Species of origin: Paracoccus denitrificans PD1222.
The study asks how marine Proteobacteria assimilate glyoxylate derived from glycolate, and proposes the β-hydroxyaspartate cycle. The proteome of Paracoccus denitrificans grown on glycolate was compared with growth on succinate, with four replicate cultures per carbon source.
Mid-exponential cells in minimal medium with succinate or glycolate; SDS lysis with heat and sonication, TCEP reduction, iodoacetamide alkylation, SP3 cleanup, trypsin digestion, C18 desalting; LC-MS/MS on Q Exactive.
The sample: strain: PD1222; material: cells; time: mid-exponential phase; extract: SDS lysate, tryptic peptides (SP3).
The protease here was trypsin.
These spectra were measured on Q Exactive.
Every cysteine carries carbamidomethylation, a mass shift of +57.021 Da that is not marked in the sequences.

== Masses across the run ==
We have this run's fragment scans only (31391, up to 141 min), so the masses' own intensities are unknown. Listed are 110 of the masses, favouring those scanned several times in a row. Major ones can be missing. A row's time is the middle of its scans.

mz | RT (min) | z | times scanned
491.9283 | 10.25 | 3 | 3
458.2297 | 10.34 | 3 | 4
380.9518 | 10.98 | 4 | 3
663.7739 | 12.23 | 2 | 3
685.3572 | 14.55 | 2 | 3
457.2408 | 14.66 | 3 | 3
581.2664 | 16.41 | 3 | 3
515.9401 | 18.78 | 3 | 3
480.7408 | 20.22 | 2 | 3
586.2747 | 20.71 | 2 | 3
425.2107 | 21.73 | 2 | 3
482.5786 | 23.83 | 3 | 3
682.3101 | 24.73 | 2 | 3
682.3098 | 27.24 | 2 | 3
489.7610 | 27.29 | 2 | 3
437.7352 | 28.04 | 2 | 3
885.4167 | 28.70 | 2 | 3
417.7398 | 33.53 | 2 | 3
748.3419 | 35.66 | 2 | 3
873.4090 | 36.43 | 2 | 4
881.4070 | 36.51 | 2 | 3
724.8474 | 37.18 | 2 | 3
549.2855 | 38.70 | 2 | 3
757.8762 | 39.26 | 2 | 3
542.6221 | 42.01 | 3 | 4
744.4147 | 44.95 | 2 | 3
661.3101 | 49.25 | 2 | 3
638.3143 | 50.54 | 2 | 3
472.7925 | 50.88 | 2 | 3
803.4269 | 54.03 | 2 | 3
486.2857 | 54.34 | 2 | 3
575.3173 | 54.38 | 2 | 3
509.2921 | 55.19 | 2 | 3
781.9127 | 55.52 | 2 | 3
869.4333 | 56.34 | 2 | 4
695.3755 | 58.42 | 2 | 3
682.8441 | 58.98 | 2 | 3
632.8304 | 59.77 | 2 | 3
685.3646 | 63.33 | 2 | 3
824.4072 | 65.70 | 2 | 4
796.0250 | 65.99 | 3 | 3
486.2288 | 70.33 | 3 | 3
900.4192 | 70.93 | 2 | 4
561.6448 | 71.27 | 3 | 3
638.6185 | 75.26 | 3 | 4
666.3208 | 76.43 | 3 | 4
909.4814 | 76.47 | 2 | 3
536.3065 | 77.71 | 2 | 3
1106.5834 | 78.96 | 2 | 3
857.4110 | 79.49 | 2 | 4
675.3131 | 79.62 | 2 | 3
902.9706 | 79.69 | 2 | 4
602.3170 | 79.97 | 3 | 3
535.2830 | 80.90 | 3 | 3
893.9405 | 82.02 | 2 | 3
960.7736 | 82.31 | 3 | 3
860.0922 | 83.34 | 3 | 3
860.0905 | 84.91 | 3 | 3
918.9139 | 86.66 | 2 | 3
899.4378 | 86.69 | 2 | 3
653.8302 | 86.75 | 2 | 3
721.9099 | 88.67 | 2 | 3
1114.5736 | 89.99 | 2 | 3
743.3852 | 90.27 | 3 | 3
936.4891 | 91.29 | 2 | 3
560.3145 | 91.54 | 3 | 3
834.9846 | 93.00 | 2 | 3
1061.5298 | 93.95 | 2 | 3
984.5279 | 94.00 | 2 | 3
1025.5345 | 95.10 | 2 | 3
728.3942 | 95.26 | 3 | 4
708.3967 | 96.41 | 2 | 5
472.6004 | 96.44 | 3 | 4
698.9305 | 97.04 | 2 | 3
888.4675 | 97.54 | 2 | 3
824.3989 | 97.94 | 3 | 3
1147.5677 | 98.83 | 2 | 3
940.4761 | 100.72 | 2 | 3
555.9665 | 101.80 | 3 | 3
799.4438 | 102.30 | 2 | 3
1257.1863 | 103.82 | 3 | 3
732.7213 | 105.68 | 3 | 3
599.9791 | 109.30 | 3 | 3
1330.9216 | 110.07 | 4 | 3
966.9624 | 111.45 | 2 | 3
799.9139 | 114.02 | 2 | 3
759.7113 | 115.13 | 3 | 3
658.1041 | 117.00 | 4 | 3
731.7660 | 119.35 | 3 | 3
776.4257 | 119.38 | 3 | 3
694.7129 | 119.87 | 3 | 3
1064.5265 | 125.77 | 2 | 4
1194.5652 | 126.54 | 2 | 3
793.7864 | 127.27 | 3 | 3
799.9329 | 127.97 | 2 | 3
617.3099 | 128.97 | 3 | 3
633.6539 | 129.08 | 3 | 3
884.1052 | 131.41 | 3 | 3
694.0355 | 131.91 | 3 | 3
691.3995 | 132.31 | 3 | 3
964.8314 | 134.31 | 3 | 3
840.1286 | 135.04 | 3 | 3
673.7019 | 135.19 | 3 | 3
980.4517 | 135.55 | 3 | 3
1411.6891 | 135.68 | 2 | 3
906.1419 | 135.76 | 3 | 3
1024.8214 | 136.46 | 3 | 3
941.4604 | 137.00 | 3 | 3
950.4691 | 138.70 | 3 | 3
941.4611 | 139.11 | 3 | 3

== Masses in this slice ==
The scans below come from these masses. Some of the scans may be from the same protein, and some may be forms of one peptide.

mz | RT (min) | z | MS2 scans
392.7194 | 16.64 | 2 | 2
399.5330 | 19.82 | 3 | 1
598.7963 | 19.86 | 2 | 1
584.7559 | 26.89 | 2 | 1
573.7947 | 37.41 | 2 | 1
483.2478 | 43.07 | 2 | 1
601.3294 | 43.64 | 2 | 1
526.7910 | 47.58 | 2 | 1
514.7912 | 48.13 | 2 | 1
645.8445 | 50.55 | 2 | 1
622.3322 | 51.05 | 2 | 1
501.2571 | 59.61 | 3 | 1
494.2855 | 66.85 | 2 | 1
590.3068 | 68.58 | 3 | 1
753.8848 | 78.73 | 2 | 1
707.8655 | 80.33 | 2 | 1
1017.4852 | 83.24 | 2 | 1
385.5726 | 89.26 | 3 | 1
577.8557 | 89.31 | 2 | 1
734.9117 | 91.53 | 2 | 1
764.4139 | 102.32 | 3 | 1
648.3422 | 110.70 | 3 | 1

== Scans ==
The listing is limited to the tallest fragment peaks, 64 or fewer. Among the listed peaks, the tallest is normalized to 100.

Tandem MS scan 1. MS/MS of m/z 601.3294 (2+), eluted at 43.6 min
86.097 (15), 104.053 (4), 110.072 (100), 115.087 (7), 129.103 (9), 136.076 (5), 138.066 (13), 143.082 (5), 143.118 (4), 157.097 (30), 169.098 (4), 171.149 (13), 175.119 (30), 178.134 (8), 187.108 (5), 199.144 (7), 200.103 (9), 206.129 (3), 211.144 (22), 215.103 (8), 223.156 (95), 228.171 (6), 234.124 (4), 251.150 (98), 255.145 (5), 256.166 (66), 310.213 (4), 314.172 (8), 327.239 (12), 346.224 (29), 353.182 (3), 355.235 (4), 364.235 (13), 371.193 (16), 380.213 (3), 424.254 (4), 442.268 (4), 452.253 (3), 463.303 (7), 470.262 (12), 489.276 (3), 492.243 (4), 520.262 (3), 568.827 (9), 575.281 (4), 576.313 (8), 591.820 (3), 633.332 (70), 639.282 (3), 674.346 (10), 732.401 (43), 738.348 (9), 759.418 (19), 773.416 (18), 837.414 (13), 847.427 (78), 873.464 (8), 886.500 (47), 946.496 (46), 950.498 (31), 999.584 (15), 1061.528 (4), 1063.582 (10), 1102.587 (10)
Assigned peaks: 86.097 imm L/I, 129.103 a2, 157.097 b2, 175.119 y1, 228.171 a3, 256.166 b3, 314.172 int. VVD, 327.239 a4, 355.235 b4, 371.193 int. GVVD, 442.268 a5, 452.253 b5-H2O, 470.262 b5, 489.276 y4, 576.313 y5, 633.332 y6, 732.401 y7, 847.427 y8, 946.496 y9, 1102.587 y11
Leading candidate: VGVVDVGSNSIR
Match confidence: 0.99
Protein: Ppx/GppA phosphatase (Pden_1303, A1B1L4)

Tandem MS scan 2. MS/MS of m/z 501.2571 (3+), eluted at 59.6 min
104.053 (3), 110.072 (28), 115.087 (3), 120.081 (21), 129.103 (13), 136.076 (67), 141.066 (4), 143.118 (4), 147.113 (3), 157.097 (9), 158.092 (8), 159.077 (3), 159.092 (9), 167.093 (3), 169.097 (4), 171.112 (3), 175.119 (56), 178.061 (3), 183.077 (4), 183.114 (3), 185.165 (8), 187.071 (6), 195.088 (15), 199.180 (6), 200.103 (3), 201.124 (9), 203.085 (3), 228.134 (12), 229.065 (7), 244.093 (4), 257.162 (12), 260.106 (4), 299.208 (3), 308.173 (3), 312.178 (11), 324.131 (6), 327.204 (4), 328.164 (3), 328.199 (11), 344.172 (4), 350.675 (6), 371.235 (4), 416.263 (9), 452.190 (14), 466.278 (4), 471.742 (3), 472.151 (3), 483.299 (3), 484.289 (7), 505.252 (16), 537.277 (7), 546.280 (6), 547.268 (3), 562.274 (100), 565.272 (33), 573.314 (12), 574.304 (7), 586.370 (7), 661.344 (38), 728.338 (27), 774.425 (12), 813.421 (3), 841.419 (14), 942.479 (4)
Assigned peaks: 110.072 imm H, 129.103 int. VG-CO, 136.076 imm Y, 157.097 int. VG, 158.092 y1-NH3, 159.092 imm W, 167.093 a2, 175.119 y1, 195.088 b2, 324.131 b3, 327.204 int. LVGG, 344.172 y2-NH3, 452.190 b4, 505.252 y4, 537.277 a5, 547.268 b5-H2O, 562.274 y5, 565.272 b5, 661.344 y6, 728.338 b6, 774.425 y7, 813.421 a7, 841.419 b7
Leading candidate: GHEQIYLVGGSWR
Match confidence: 0.99
Protein: Ppx/GppA phosphatase (Pden_1303, A1B1L4)

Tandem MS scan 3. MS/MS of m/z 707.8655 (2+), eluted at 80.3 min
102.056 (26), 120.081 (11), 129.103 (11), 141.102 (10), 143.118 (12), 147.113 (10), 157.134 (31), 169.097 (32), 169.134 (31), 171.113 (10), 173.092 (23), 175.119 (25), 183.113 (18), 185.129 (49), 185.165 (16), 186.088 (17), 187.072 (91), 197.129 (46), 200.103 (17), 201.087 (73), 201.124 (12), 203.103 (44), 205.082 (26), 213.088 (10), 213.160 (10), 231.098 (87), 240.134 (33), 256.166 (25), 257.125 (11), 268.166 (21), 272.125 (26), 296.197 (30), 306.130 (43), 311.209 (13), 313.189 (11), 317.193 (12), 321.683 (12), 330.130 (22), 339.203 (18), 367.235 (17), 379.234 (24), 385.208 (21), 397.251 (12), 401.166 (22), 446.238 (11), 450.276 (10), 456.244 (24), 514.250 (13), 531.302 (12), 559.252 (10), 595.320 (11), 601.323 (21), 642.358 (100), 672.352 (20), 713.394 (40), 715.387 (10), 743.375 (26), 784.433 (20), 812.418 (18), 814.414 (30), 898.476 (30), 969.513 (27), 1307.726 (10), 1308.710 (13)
Assigned peaks: 102.056 imm E, 157.134 a2, 185.129 b2, 187.072 y2-H2O, 205.082 y2, 256.166 b3, 268.166 int. VAP, 272.125 int. AEA, 296.197 int. PVV, 306.130 y3, 367.235 int. VAPV, 385.208 b4, 456.244 b5, 601.323 y6, 672.352 y7, 743.375 b8, 814.414 b9
Leading candidate: ALAEAMGVAPVVTEG
Match confidence: 0.99
Protein: Ppx/GppA phosphatase (Pden_1303, A1B1L4)
Likely co-fragmented peptide: AEEALAQVPAAVANAAPVEAAR/3 at m/z 707.04, with 175.119 y1, 201.087 b2, 317.193 y3, 330.130 b3, 401.166 b4, 446.238 y4, 514.250 b5, 642.358 y6, 713.394 y7, 784.433 y8, 812.418 b8, 898.476 y9, 969.513 y10

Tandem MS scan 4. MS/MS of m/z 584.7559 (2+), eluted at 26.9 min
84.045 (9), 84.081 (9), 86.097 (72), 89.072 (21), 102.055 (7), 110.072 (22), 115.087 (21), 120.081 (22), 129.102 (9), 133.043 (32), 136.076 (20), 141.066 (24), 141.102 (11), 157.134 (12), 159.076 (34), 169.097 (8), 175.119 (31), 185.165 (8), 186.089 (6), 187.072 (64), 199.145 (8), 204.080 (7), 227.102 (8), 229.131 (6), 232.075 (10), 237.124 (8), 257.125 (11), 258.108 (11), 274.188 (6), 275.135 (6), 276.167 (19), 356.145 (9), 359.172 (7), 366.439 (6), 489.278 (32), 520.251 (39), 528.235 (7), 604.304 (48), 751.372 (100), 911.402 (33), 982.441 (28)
Assigned peaks: 120.081 imm F, 133.043 imm C(cam), 159.076 a2, 175.119 y1, 187.072 b2, 204.080 int. AC-CO, 232.075 int. AC, 258.108 b3, 276.167 y2, 489.278 y4, 604.304 y5, 751.372 y6, 911.402 y7, 982.441 y8
Leading candidate: ADACFDNVTR
Match confidence: 0.99
Protein: Ppx/GppA phosphatase (Pden_1303, A1B1L4)

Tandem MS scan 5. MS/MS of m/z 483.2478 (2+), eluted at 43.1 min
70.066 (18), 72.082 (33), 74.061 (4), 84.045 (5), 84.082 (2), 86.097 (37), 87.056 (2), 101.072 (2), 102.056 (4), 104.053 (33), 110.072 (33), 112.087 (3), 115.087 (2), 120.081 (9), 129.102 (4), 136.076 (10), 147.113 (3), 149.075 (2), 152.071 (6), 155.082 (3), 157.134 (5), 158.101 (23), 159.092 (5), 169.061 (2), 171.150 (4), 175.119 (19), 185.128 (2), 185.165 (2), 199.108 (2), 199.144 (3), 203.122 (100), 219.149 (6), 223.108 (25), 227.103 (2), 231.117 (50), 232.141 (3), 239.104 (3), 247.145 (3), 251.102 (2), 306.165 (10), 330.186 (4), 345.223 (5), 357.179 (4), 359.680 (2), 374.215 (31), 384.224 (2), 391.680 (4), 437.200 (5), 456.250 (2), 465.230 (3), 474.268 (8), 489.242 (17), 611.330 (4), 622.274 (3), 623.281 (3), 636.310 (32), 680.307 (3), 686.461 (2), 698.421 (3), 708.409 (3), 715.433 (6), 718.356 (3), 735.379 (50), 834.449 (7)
Assigned peaks: 72.082 imm V, 104.053 imm M, 112.087 imm R-NH3, 120.081 imm F, 171.150 int. VV-CO, 175.119 y1, 199.144 int. VV, 203.122 a2, 219.149 int. VF-CO, 231.117 b2, 247.145 int. VF, 330.186 b3, 359.680 y7-NH3^2+, 374.215 y4, 489.242 y5, 636.310 y6, 718.356 y7-NH3, 735.379 y7, 834.449 y8
Leading candidate: MVVFDGAAR
Match confidence: 0.99
Protein: Ppx/GppA phosphatase (Pden_1303, A1B1L4)

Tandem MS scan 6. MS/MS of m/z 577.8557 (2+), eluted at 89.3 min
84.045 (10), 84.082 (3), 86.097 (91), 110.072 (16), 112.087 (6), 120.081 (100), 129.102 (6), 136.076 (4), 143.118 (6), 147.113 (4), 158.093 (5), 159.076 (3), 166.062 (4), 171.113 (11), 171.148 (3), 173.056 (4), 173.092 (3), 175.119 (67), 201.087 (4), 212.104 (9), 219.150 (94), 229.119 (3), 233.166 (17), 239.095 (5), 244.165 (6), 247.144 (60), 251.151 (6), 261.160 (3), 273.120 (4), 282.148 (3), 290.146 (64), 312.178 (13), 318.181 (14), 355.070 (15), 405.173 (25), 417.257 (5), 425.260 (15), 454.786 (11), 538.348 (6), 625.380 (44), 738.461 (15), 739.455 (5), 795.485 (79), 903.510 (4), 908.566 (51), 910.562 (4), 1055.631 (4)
Assigned peaks: 86.097 imm L/I, 110.072 imm H, 112.087 imm R-NH3, 120.081 imm F, 143.118 int. LG-CO, 158.093 y1-NH3, 171.113 int. LG, 175.119 y1, 219.150 a2, 233.166 int. FL-CO, 247.144 b2, 251.151 int. LH, 261.160 int. FL, 312.178 y2, 318.181 int. FLG, 417.257 b4, 425.260 y3, 454.786 y8^2+, 538.348 y4, 625.380 y5, 738.461 y6, 795.485 y7, 908.566 y8, 1055.631 y9
Leading candidate: VFLGLSLLHR
Match confidence: 0.99
Protein: Ppx/GppA phosphatase (Pden_1303, A1B1L4)

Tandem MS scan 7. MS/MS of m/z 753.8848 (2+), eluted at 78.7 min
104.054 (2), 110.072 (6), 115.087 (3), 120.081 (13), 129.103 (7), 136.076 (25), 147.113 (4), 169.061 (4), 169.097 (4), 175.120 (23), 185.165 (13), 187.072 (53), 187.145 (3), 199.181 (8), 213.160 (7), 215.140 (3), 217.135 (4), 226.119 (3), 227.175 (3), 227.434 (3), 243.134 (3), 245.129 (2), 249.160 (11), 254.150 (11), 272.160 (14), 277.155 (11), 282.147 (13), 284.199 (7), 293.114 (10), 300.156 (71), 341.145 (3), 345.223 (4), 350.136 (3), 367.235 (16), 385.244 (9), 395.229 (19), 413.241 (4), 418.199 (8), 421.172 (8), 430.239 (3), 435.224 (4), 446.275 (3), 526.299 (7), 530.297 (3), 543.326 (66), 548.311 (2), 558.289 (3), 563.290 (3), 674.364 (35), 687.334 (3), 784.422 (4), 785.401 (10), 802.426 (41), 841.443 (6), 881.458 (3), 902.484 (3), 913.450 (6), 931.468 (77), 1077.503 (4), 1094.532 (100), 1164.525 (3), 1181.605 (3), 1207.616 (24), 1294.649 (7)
Assigned peaks: 104.054 imm M, 136.076 imm Y, 169.061 b2-H2O, 175.120 y1, 187.072 b2, 199.181 int. LL-CO, 227.175 int. LL, 249.160 int. LY-CO, 272.160 a3, 277.155 int. LY, 282.147 b3-H2O, 284.199 int. GLL, 293.114 int. YE, 300.156 b3, 345.223 y3, 385.244 a4, 395.229 b4-H2O, 413.241 b4, 421.172 int. YEQ, 446.275 y4, 526.299 y5-NH3, 543.326 y5, 558.289 b5-H2O, 674.364 y6, 687.334 b6-H2O, 784.422 y7-H2O, 785.401 y7-NH3, 802.426 y7, 913.450 y8-H2O, 931.468 y8, 1077.503 y9-NH3, 1094.532 y9, 1207.616 y10
Leading candidate: EGLLYEQMPTGLR
Match confidence: 0.99
Protein: Ppx/GppA phosphatase (Pden_1303, A1B1L4)

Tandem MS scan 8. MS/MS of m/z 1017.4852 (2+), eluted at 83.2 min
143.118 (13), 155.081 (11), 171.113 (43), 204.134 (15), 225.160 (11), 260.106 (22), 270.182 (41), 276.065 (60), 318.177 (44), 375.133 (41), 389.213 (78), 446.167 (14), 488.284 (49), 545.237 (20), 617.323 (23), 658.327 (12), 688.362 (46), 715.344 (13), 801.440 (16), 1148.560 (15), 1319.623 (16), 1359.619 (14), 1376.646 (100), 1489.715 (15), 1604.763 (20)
Assigned peaks: 143.118 a2, 171.113 b2, 204.134 y2, 260.106 int. VC, 270.182 b3, 276.065 int. CD, 318.177 y3, 375.133 int. VCD, 389.213 y4, 446.167 int. CDIG, 488.284 y5, 545.237 b5, 617.323 y6, 658.327 b6, 688.362 y7, 715.344 b7, 801.440 y8, 1148.560 y11, 1319.623 y13, 1359.619 y14-NH3, 1376.646 y14, 1489.715 y15, 1604.763 y16
Leading candidate: GLVCDIGGNSMELAEVANGK
Match confidence: 0.99
Protein: Ppx/GppA phosphatase (Pden_1303, A1B1L4)

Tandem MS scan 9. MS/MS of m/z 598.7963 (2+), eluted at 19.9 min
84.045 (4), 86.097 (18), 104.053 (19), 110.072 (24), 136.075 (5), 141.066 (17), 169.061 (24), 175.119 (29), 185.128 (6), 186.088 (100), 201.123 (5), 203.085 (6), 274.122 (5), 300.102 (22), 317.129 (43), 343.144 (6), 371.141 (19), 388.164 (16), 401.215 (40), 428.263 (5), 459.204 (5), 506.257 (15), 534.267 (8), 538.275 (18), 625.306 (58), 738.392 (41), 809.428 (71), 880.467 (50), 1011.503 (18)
Assigned peaks: 84.045 imm E-H2O, 86.097 imm L/I, 104.053 imm M, 110.072 imm H, 169.061 b2-NH3, 175.119 y1, 185.128 int. AL, 186.088 b2, 201.123 int. LS, 203.085 int. MA, 274.122 int. MAA, 300.102 b3-NH3, 317.129 b3, 371.141 b4-NH3, 388.164 b4, 401.215 y3, 459.204 b5, 506.257 y9^2+, 538.275 y4, 625.306 y5, 738.392 y6, 809.428 y7, 880.467 y8, 1011.503 y9
Leading candidate: ANMAALSHPER
Match confidence: 0.99
Protein: Ppx/GppA phosphatase (Pden_1303, A1B1L4)

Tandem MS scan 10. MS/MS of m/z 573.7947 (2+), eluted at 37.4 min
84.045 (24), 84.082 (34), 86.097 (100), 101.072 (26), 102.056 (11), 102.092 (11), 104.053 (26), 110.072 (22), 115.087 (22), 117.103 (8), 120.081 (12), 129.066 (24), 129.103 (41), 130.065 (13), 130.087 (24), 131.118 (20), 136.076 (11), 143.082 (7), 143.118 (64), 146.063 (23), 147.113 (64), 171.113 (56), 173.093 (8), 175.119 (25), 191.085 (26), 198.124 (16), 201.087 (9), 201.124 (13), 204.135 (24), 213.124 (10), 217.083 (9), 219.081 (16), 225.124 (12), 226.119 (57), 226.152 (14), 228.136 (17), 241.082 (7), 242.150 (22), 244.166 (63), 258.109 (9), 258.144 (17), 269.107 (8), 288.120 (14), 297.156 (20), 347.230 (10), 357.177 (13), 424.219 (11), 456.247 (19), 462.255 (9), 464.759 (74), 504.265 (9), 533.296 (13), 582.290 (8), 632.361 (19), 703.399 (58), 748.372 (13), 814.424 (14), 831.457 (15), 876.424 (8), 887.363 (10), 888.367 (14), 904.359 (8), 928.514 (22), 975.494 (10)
Assigned peaks: 84.045 imm Q-NH3, 84.082 imm K-NH3, 101.072 imm Q, 104.053 imm M, 129.103 y1-H2O, 130.087 y1-NH3, 147.113 y1, 191.085 a2, 219.081 b2, 242.150 int. AVA, 258.144 y5-H2O^2+, 288.120 int. ADT, 297.156 int. PQA, 347.230 y3, 357.177 int. AVAD, 456.247 y9-NH3^2+, 462.255 y4, 464.759 y9^2+, 533.296 y5, 582.290 int. PQAVAD, 632.361 y6, 703.399 y7, 814.424 y8-NH3, 831.457 y8, 928.514 y9
Leading candidate: MSPQAVADTVK
Match confidence: 0.99
Protein: Ppx/GppA phosphatase (Pden_1303, A1B1L4)

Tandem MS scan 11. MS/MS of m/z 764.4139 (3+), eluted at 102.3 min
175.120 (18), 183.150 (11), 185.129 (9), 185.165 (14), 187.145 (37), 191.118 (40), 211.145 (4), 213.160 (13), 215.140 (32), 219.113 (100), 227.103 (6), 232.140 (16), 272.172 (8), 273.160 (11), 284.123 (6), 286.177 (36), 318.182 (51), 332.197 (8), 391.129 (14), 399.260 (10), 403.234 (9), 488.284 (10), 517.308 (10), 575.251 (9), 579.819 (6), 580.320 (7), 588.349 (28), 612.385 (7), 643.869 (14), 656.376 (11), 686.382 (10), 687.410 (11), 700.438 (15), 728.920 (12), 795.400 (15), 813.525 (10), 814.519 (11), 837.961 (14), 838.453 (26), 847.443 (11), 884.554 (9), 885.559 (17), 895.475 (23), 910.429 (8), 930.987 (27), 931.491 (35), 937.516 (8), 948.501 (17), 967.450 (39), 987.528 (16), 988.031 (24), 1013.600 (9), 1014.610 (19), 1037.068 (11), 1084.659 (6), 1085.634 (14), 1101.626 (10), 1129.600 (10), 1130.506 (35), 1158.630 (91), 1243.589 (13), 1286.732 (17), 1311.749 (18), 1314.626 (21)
Assigned peaks: 175.120 y1, 183.150 int. PL-CO, 185.129 int. LA, 185.165 int. VL-CO, 191.118 a2, 211.145 int. PL, 213.160 int. VL, 219.113 b2, 318.182 b3, 391.129 int. DSMG, 517.308 y5, 579.819 y11^2+, 580.320 y11^2+ iso1, 588.349 y6, 643.869 y12^2+, 687.410 y7, 728.920 y14^2+, 837.961 y16^2+, 847.443 y8, 895.475 y17^2+, 930.987 y18^2+, 931.491 y18^2+ iso1, 948.501 y9, 987.528 y19^2+, 988.031 y19^2+ iso1, 1037.068 y20^2+, 1158.630 y11, 1286.732 y12
Leading candidate: FAVLADSMGIKPLTCVATAAVR
Match confidence: 0.99
Protein: Ppx/GppA phosphatase (Pden_1303, A1B1L4)
Likely co-fragmented peptide: TIALYGDYTLADGR/2 at m/z 764.89, with 215.140 b2, 232.140 y2, 286.177 b3, 399.260 b4, 795.400 y7, 910.429 y8, 967.450 y9, 1130.506 y10, 1314.626 y12

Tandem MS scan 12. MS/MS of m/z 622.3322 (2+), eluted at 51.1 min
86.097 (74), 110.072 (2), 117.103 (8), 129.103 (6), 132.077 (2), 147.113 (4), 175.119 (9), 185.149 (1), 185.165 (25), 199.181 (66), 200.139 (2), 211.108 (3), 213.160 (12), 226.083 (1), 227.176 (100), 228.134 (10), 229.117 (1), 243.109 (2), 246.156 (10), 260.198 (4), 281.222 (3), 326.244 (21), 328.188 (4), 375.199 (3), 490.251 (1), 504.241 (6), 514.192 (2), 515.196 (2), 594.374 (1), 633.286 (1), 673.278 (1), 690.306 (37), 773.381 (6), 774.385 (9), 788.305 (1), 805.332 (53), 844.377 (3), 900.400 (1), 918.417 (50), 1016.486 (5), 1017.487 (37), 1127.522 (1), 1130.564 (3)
Assigned peaks: 86.097 imm L/I, 175.119 y1, 185.165 int. LV-CO, 199.181 a2, 213.160 int. LV, 227.176 b2, 229.117 int. ID, 246.156 y2, 326.244 b3, 328.188 int. VID, 375.199 y3, 504.241 y4, 633.286 y5, 673.278 y6-NH3, 690.306 y6, 788.305 y7-NH3, 805.332 y7, 900.400 y8-H2O, 918.417 y8, 1017.487 y9, 1130.564 y10
Leading candidate: LLVIDGEEEAR
Match confidence: 0.99
Protein: Ppx/GppA phosphatase (Pden_1303, A1B1L4)

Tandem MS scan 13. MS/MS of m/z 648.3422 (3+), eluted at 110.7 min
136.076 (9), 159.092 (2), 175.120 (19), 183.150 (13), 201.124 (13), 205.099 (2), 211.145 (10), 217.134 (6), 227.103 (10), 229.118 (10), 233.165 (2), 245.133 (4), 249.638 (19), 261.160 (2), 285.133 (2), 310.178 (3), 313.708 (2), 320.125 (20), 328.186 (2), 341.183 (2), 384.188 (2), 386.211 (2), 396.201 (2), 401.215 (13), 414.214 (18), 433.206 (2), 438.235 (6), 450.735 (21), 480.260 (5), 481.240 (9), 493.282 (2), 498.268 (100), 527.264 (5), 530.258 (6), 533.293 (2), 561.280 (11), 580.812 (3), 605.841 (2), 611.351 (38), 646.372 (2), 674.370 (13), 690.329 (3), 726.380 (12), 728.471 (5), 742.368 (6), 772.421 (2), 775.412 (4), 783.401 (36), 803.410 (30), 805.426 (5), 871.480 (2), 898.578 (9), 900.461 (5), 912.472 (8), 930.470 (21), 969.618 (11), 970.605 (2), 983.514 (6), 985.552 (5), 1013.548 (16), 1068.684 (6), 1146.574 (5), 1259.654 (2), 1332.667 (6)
Assigned peaks: 136.076 imm Y, 175.120 y1, 183.150 int. PL-CO, 201.124 int. DL-CO, 205.099 int. FG, 211.145 int. PL, 227.103 int. EP, 229.118 int. DL, 233.165 int. FL-CO, 249.638 y4^2+, 261.160 int. FL, 285.133 int. HF, 320.125 int. FGD, 384.188 y3-NH3, 396.201 b3-H2O, 401.215 y3, 414.214 b3, 433.206 int. LFGD, 450.735 b7^2+, 480.260 y4-H2O, 481.240 y4-NH3, 498.268 y4, 527.264 int. HFLE, 530.258 int. PLFGD, 561.280 b4, 580.812 b9^2+, 611.351 y5, 646.372 a5, 674.370 b5, 726.380 y6, 775.412 a6, 783.401 y7, 803.410 b6, 900.461 b7, 930.470 y8, 985.552 a8, 1013.548 b8, 1332.667 b11
Leading candidate: LYHFLEPLFGDLPPER
Match confidence: 0.99
Protein: Ppx/GppA phosphatase (Pden_1303, A1B1L4)
Likely co-fragmented peptide: GTPFQGVLYAGLMIEHGR/3 at m/z 649.34, with 742.368 y6, 912.472 y8, 983.514 y9, 1146.574 y10, 1259.654 y11

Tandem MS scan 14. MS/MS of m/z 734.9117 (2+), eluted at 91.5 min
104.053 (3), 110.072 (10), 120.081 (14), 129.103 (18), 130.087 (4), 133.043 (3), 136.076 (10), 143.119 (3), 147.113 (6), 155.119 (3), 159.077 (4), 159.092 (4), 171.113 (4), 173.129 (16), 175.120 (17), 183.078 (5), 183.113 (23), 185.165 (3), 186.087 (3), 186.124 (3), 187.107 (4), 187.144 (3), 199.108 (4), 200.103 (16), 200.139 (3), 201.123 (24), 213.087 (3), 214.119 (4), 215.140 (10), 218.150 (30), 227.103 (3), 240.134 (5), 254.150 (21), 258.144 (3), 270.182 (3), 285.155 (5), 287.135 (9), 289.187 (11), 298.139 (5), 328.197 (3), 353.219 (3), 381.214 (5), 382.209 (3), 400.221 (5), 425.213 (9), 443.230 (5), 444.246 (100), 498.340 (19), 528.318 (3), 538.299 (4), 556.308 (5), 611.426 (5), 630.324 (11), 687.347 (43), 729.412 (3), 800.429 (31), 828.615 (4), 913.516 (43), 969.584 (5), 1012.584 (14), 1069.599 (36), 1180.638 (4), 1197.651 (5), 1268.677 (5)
Assigned peaks: 129.103 y1-H2O, 130.087 y1-NH3, 143.119 int. LG-CO, 147.113 y1, 159.077 int. SA, 159.092 imm W, 171.113 int. LG, 173.129 a2, 183.113 b2-H2O, 186.087 int. QG, 199.108 int. PE-CO, 200.103 int. AQ, 200.139 y2-H2O, 201.123 b2, 218.150 y2, 227.103 int. PE, 254.150 b3-H2O, 270.182 int. GVL, 285.155 int. QGV, 287.135 int. SAQ, 298.139 int. PEA, 382.209 b4-H2O, 400.221 b4, 444.246 y4, 528.318 a6, 538.299 b6-H2O, 556.308 b6, 630.324 y5, 687.347 y6, 800.429 y7, 913.516 y8, 1012.584 y9, 1069.599 y10, 1180.638 y11-NH3, 1197.651 y11
Leading candidate: LSAQGVLLGWPEAK
Match confidence: 0.99
Protein: Ppx/GppA phosphatase (Pden_1303, A1B1L4)

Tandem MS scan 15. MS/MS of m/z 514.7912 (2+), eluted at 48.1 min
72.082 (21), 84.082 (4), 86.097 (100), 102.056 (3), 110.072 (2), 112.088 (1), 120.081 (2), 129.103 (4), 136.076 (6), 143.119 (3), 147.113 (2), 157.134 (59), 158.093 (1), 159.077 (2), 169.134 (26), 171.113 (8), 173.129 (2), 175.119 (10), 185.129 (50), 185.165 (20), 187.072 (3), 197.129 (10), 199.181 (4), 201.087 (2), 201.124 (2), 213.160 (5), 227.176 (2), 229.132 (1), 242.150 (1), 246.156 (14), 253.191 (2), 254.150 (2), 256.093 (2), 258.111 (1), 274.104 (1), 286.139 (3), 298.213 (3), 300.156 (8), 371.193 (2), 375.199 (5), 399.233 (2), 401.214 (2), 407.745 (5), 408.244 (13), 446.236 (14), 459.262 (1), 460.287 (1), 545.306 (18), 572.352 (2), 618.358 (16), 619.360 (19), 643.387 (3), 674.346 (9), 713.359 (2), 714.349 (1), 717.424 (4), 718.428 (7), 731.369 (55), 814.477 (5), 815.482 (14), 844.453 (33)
Assigned peaks: 72.082 imm V, 86.097 imm L/I, 102.056 imm E, 112.088 imm R-NH3, 143.119 int. LG-CO, 157.134 a2, 158.093 y1-NH3, 159.077 int. GE-CO, 171.113 int. LG, 175.119 y1, 185.129 b2, 187.072 int. GE, 199.181 int. LL-CO, 201.087 int. AE, 227.176 int. LL, 229.132 y2-NH3, 246.156 y2, 286.139 int. GEV, 298.213 b3, 300.156 int. LGE, 371.193 int. VAEA, 375.199 y3, 446.236 y4, 545.306 y5, 674.346 y6, 713.359 y7-H2O, 714.349 y7-NH3, 731.369 y7, 844.453 y8
Leading candidate: ALLGEVAEAR
Match confidence: 0.99
Protein: Ppx/GppA phosphatase (Pden_1303, A1B1L4)
Likely co-fragmented peptide: VIPVGTTALR/2 at m/z 513.82, with 213.160 b2, 460.287 y4, 618.358 y6, 717.424 y7, 814.477 y8

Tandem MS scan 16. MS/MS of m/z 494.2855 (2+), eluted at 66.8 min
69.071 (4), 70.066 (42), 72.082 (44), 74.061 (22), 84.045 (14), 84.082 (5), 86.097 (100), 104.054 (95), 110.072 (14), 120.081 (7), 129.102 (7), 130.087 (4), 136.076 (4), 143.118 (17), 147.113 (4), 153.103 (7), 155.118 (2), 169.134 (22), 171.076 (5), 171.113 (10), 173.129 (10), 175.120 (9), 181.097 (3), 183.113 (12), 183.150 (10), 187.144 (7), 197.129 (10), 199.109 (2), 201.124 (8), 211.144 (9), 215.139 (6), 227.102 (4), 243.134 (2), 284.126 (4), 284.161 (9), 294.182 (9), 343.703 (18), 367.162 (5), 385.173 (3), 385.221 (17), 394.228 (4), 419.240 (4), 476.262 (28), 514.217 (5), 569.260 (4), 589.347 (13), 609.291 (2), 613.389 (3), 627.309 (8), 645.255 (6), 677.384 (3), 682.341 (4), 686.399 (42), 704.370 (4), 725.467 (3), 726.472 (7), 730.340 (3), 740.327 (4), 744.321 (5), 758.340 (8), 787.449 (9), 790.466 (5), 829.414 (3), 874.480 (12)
Assigned peaks: 70.066 imm P, 74.061 imm T, 86.097 imm L/I, 120.081 imm F, 143.118 int. LG-CO, 171.113 int. LG, 173.129 a2, 175.120 y1, 181.097 int. TP-H2O, 183.113 b2-H2O, 183.150 int. PL-CO, 199.109 int. TP, 201.124 b2, 211.144 int. PL, 284.161 b3-H2O, 343.703 y6^2+, 385.221 y7-H2O^2+, 394.228 y7^2+, 419.240 y3, 476.262 y4, 589.347 y5, 686.399 y6, 787.449 y7, 874.480 y8
Leading candidate: ISTPLGPFR
Match confidence: 0.99
Protein: Ppx/GppA phosphatase (Pden_1303, A1B1L4)

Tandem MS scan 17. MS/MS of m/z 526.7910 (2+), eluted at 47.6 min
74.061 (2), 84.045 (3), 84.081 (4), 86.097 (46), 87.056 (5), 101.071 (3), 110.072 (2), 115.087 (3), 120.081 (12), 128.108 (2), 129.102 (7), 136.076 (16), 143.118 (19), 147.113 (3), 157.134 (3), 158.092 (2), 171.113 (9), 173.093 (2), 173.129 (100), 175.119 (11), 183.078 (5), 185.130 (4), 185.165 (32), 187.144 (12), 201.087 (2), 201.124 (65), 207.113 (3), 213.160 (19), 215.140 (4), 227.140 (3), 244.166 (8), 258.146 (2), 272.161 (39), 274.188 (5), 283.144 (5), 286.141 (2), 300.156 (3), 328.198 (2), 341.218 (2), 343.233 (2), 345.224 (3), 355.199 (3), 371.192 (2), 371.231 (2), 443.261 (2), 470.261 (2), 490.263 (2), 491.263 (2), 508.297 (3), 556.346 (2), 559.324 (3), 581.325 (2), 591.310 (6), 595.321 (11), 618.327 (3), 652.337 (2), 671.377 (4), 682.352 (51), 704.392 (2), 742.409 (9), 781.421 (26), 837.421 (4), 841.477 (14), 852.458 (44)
Assigned peaks: 86.097 imm L/I, 136.076 imm Y, 143.118 int. AV-CO, 157.134 int. LA-CO, 158.092 y1-NH3, 171.113 int. AV, 173.129 a2, 175.119 y1, 185.130 int. LA, 201.124 b2, 244.166 a3, 258.146 int. AVS, 272.161 b3, 328.198 y3-NH3, 343.233 a4, 345.224 y3, 371.231 b4, 491.263 y4-NH3, 595.321 y5, 682.352 y6, 781.421 y7, 852.458 y8
Leading candidate: SLAVSSYGIR
Match confidence: 0.99
Protein: Ppx/GppA phosphatase (Pden_1303, A1B1L4)
Likely co-fragmented peptide: VIVADLAQPK/2 at m/z 527.32, with 147.113 y1, 213.160 b2, 443.261 y4, 556.346 y5, 671.377 y6, 742.409 y7, 841.477 y8

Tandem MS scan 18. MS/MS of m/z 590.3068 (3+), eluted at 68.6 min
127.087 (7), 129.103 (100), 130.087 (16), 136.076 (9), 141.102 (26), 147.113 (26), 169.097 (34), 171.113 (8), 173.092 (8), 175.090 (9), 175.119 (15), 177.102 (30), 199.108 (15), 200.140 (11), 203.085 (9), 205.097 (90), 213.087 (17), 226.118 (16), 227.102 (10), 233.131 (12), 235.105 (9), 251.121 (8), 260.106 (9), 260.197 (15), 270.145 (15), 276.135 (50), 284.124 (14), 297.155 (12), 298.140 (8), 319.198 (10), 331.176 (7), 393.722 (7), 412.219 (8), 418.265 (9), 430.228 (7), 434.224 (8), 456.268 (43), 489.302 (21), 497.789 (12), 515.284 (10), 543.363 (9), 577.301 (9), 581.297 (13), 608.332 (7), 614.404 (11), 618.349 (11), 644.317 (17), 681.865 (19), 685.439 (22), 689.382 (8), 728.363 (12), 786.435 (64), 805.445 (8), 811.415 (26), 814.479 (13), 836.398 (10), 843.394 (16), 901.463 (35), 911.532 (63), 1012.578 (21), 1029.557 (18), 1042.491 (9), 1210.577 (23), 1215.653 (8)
Assigned peaks: 129.103 y1-H2O, 130.087 y1-NH3, 147.113 y1, 177.102 a2, 205.097 b2, 260.106 int. GAM, 260.197 y2, 276.135 b3, 284.124 int. DPA, 298.140 int. PAE, 393.722 y8^2+, 412.219 int. KDPA, 418.265 y4, 430.228 int. SVKD, 489.302 y5, 515.284 y10^2+, 608.332 y12^2+, 618.349 y6, 681.865 y13^2+, 689.382 y7, 786.435 y8, 811.415 y16^2+, 901.463 y9, 1029.557 y10, 1215.653 y12
Leading candidate: FGAMFSVKDPAEAGTLK
Match confidence: 0.90
Protein: Ppx/GppA phosphatase (Pden_1303, A1B1L4)
Likely co-fragmented peptide: APTPEAALAAIR/2 at m/z 590.84, with 169.097 b2, 175.119 y1, 270.145 b3, 543.363 y5, 685.439 y7, 814.479 y8, 911.532 y9, 1012.578 y10

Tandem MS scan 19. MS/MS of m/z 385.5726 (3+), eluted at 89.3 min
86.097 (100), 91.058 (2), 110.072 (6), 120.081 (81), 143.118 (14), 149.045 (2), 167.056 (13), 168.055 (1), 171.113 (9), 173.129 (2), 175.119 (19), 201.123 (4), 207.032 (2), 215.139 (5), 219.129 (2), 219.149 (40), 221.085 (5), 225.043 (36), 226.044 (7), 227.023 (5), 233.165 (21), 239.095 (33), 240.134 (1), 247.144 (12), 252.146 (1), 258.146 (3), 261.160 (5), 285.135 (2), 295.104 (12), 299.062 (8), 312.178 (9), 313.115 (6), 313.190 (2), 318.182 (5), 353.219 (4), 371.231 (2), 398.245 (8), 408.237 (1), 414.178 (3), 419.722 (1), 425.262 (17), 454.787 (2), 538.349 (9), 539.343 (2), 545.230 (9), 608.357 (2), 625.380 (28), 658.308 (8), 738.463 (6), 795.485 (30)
Same neutral mass as scan 6, at another charge and at about the same time. Shared peaks include that scan's y1, y2, y3, y4, y5, y6, y7 and y8^2+.
Assigned peaks: 86.097 imm L/I, 110.072 imm H, 120.081 imm F, 143.118 int. LG-CO, 171.113 int. LG, 173.129 int. LS-CO, 175.119 y1, 201.123 int. LS, 219.149 a2, 240.134 int. GLS-H2O, 247.144 b2, 258.146 int. GLS, 261.160 y4-NH3^2+, 312.178 y2, 313.190 y5^2+, 318.182 int. FLG, 371.231 int. LGLS, 398.245 y7^2+, 408.237 y3-NH3, 425.262 y3, 454.787 y8^2+, 538.349 y4, 608.357 y5-NH3, 625.380 y5, 738.463 y6, 795.485 y7
Leading candidate: VFLGLSLLHR
Match confidence: 0.99
Protein: Ppx/GppA phosphatase (Pden_1303, A1B1L4)

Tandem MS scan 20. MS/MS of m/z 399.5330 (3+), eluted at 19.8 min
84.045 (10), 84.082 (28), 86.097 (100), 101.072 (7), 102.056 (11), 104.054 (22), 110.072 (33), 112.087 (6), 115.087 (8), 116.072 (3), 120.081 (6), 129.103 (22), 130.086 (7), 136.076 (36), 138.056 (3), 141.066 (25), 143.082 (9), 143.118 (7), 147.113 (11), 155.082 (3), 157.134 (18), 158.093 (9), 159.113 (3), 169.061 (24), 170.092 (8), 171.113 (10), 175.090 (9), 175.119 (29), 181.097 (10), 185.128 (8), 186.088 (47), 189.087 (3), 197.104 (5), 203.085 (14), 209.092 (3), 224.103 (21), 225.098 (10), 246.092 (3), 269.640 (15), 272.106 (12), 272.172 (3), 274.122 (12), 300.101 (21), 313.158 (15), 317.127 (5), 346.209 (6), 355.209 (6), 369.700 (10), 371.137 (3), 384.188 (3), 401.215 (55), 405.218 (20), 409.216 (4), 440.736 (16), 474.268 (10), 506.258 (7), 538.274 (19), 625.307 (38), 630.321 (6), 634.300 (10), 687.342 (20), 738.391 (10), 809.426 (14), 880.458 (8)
Same neutral mass as scan 9, at another charge and at about the same time. Shared peaks include that scan's y1, y3, y4, y5, y6, y7, y8 and y9^2+.
Assigned peaks: 84.045 imm E-H2O, 86.097 imm L/I, 102.056 imm E, 104.054 imm M, 110.072 imm H, 112.087 imm R-NH3, 115.087 int. AA-CO, 143.082 int. AA, 157.134 int. AL-CO, 158.093 a2, 169.061 b2-NH3, 175.090 int. MA-CO, 175.119 y1, 185.128 int. AL, 186.088 b2, 197.104 int. SH-CO, 203.085 int. MA, 225.098 int. SH, 246.092 int. NM, 269.640 y4^2+, 274.122 int. MAA, 300.101 b3-NH3, 313.158 y5^2+, 317.127 b3, 369.700 y6^2+, 371.137 b4-NH3, 384.188 y3-NH3, 401.215 y3, 405.218 y7^2+, 440.736 y8^2+, 506.258 y9^2+, 538.274 y4, 625.307 y5, 738.391 y6, 809.426 y7, 880.458 y8
Leading candidate: ANMAALSHPER
Match confidence: 0.99
Protein: Ppx/GppA phosphatase (Pden_1303, A1B1L4)

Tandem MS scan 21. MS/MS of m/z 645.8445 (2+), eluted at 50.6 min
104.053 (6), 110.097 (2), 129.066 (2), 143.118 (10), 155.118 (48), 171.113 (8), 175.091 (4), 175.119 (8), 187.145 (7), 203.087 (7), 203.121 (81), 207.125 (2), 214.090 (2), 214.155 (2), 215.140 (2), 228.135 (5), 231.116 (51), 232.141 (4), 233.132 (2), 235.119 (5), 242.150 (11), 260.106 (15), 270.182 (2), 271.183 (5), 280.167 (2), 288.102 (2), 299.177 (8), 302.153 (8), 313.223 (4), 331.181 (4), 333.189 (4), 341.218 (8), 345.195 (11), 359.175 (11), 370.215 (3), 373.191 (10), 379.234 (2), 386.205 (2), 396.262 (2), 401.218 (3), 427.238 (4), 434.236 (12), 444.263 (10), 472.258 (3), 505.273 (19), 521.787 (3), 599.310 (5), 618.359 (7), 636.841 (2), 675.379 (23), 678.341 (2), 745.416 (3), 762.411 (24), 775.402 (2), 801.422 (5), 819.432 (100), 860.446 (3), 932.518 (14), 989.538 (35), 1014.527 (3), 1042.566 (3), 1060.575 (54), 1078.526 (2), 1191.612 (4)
Assigned peaks: 104.053 imm M, 129.066 int. AG, 143.118 int. GL-CO, 171.113 int. GL, 175.091 int. MA-CO, 175.119 y1, 203.087 int. MA, 203.121 a2, 228.135 int. GLG, 231.116 b2, 232.141 y2, 242.150 int. AGL, 260.106 int. MAG, 302.153 b3, 331.181 a4, 333.189 y3, 359.175 b4, 373.191 int. MAGL, 401.218 y9-H2O^2+, 434.236 y4, 444.263 a5, 472.258 b5, 505.273 y5, 521.787 y12-H2O^2+, 618.359 y6, 636.841 precursor-H2O^2+, 675.379 y7, 762.411 y8, 801.422 y9-H2O, 819.432 y9, 932.518 y10, 989.538 y11, 1042.566 y12-H2O, 1060.575 y12, 1191.612 y13
Leading candidate: VMAGLGSGLATTGR
Match confidence: 0.99
Protein: Ppx/GppA phosphatase (Pden_1303, A1B1L4)

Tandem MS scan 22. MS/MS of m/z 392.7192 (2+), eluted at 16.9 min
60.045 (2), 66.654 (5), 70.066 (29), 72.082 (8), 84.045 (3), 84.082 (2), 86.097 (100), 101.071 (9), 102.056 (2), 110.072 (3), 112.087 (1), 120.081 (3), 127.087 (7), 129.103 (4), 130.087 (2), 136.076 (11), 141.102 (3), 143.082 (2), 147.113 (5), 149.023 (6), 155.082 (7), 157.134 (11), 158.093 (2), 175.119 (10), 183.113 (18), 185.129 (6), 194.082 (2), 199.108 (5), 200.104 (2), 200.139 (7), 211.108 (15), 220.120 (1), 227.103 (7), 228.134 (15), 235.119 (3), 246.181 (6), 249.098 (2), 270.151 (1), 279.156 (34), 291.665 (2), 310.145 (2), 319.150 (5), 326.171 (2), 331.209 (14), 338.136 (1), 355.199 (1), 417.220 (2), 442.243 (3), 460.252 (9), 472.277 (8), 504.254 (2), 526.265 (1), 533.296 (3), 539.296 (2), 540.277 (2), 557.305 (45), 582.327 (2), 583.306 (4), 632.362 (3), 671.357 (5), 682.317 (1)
Assigned peaks: 70.066 imm P, 72.082 imm V, 84.045 imm E-H2O, 86.097 imm L/I, 102.056 imm E, 112.087 imm R-NH3, 158.093 y1-NH3, 175.119 y1, 199.108 int. PE-CO, 200.139 a2, 211.108 b2-NH3, 227.103 int. PE, 228.134 b2, 270.151 y5-H2O^2+, 279.156 y5^2+, 331.209 y3, 442.243 y4-H2O, 460.252 y4, 539.296 y5-H2O, 540.277 y5-NH3, 557.305 y5
Leading candidate: LNPEGVR
Match confidence: 0.99
Protein: Ppx/GppA phosphatase (Pden_1303, A1B1L4)

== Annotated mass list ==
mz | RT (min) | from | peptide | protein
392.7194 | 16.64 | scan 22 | LNPEGVR | Ppx/GppA phosphatase (A1B1L4)
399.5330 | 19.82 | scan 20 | ANMAALSHPER | Ppx/GppA phosphatase (A1B1L4)
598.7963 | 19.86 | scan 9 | ANMAALSHPER | Ppx/GppA phosphatase (A1B1L4)
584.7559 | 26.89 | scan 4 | ADACFDNVTR | Ppx/GppA phosphatase (A1B1L4)
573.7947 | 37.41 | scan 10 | MSPQAVADTVK | Ppx/GppA phosphatase (A1B1L4)
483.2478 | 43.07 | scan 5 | MVVFDGAAR | Ppx/GppA phosphatase (A1B1L4)
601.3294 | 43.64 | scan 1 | VGVVDVGSNSIR | Ppx/GppA phosphatase (A1B1L4)
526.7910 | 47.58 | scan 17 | SLAVSSYGIR | Ppx/GppA phosphatase (A1B1L4)
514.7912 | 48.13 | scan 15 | ALLGEVAEAR | Ppx/GppA phosphatase (A1B1L4)
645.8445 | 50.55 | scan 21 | VMAGLGSGLATTGR | Ppx/GppA phosphatase (A1B1L4)
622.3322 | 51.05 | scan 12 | LLVIDGEEEAR | Ppx/GppA phosphatase (A1B1L4)
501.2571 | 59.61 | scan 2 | GHEQIYLVGGSWR | Ppx/GppA phosphatase (A1B1L4)
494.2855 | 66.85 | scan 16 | ISTPLGPFR | Ppx/GppA phosphatase (A1B1L4)
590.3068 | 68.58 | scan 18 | FGAMFSVKDPAEAGTLK | Ppx/GppA phosphatase (A1B1L4)
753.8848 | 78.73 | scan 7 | EGLLYEQMPTGLR | Ppx/GppA phosphatase (A1B1L4)
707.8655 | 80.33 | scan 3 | ALAEAMGVAPVVTEG | Ppx/GppA phosphatase (A1B1L4)
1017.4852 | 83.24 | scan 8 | GLVCDIGGNSMELAEVANGK | Ppx/GppA phosphatase (A1B1L4)
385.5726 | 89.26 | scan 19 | VFLGLSLLHR | Ppx/GppA phosphatase (A1B1L4)
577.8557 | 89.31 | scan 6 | VFLGLSLLHR | Ppx/GppA phosphatase (A1B1L4)
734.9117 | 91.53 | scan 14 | LSAQGVLLGWPEAK | Ppx/GppA phosphatase (A1B1L4)
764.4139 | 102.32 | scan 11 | FAVLADSMGIKPLTCVATAAVR | Ppx/GppA phosphatase (A1B1L4)
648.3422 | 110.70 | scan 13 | LYHFLEPLFGDLPPER | Ppx/GppA phosphatase (A1B1L4)

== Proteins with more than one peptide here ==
- Scans 1, 2, 3, 4, 5, 6, 7, 8, 9, 10, 11, 12, 13, 14, 15, 16, 17, 18, 19, 20, 21 and 22: 20 peptides of Ppx/GppA phosphatase (Pden_1303, A1B1L4). These scans cover residues 31-51, 61-81, 90-111, 131-175, 180-188, 217-229, 251-261, 303-325, 351-366, 389-419, 453-469, 487-496 and 499-513 of its 513 residues.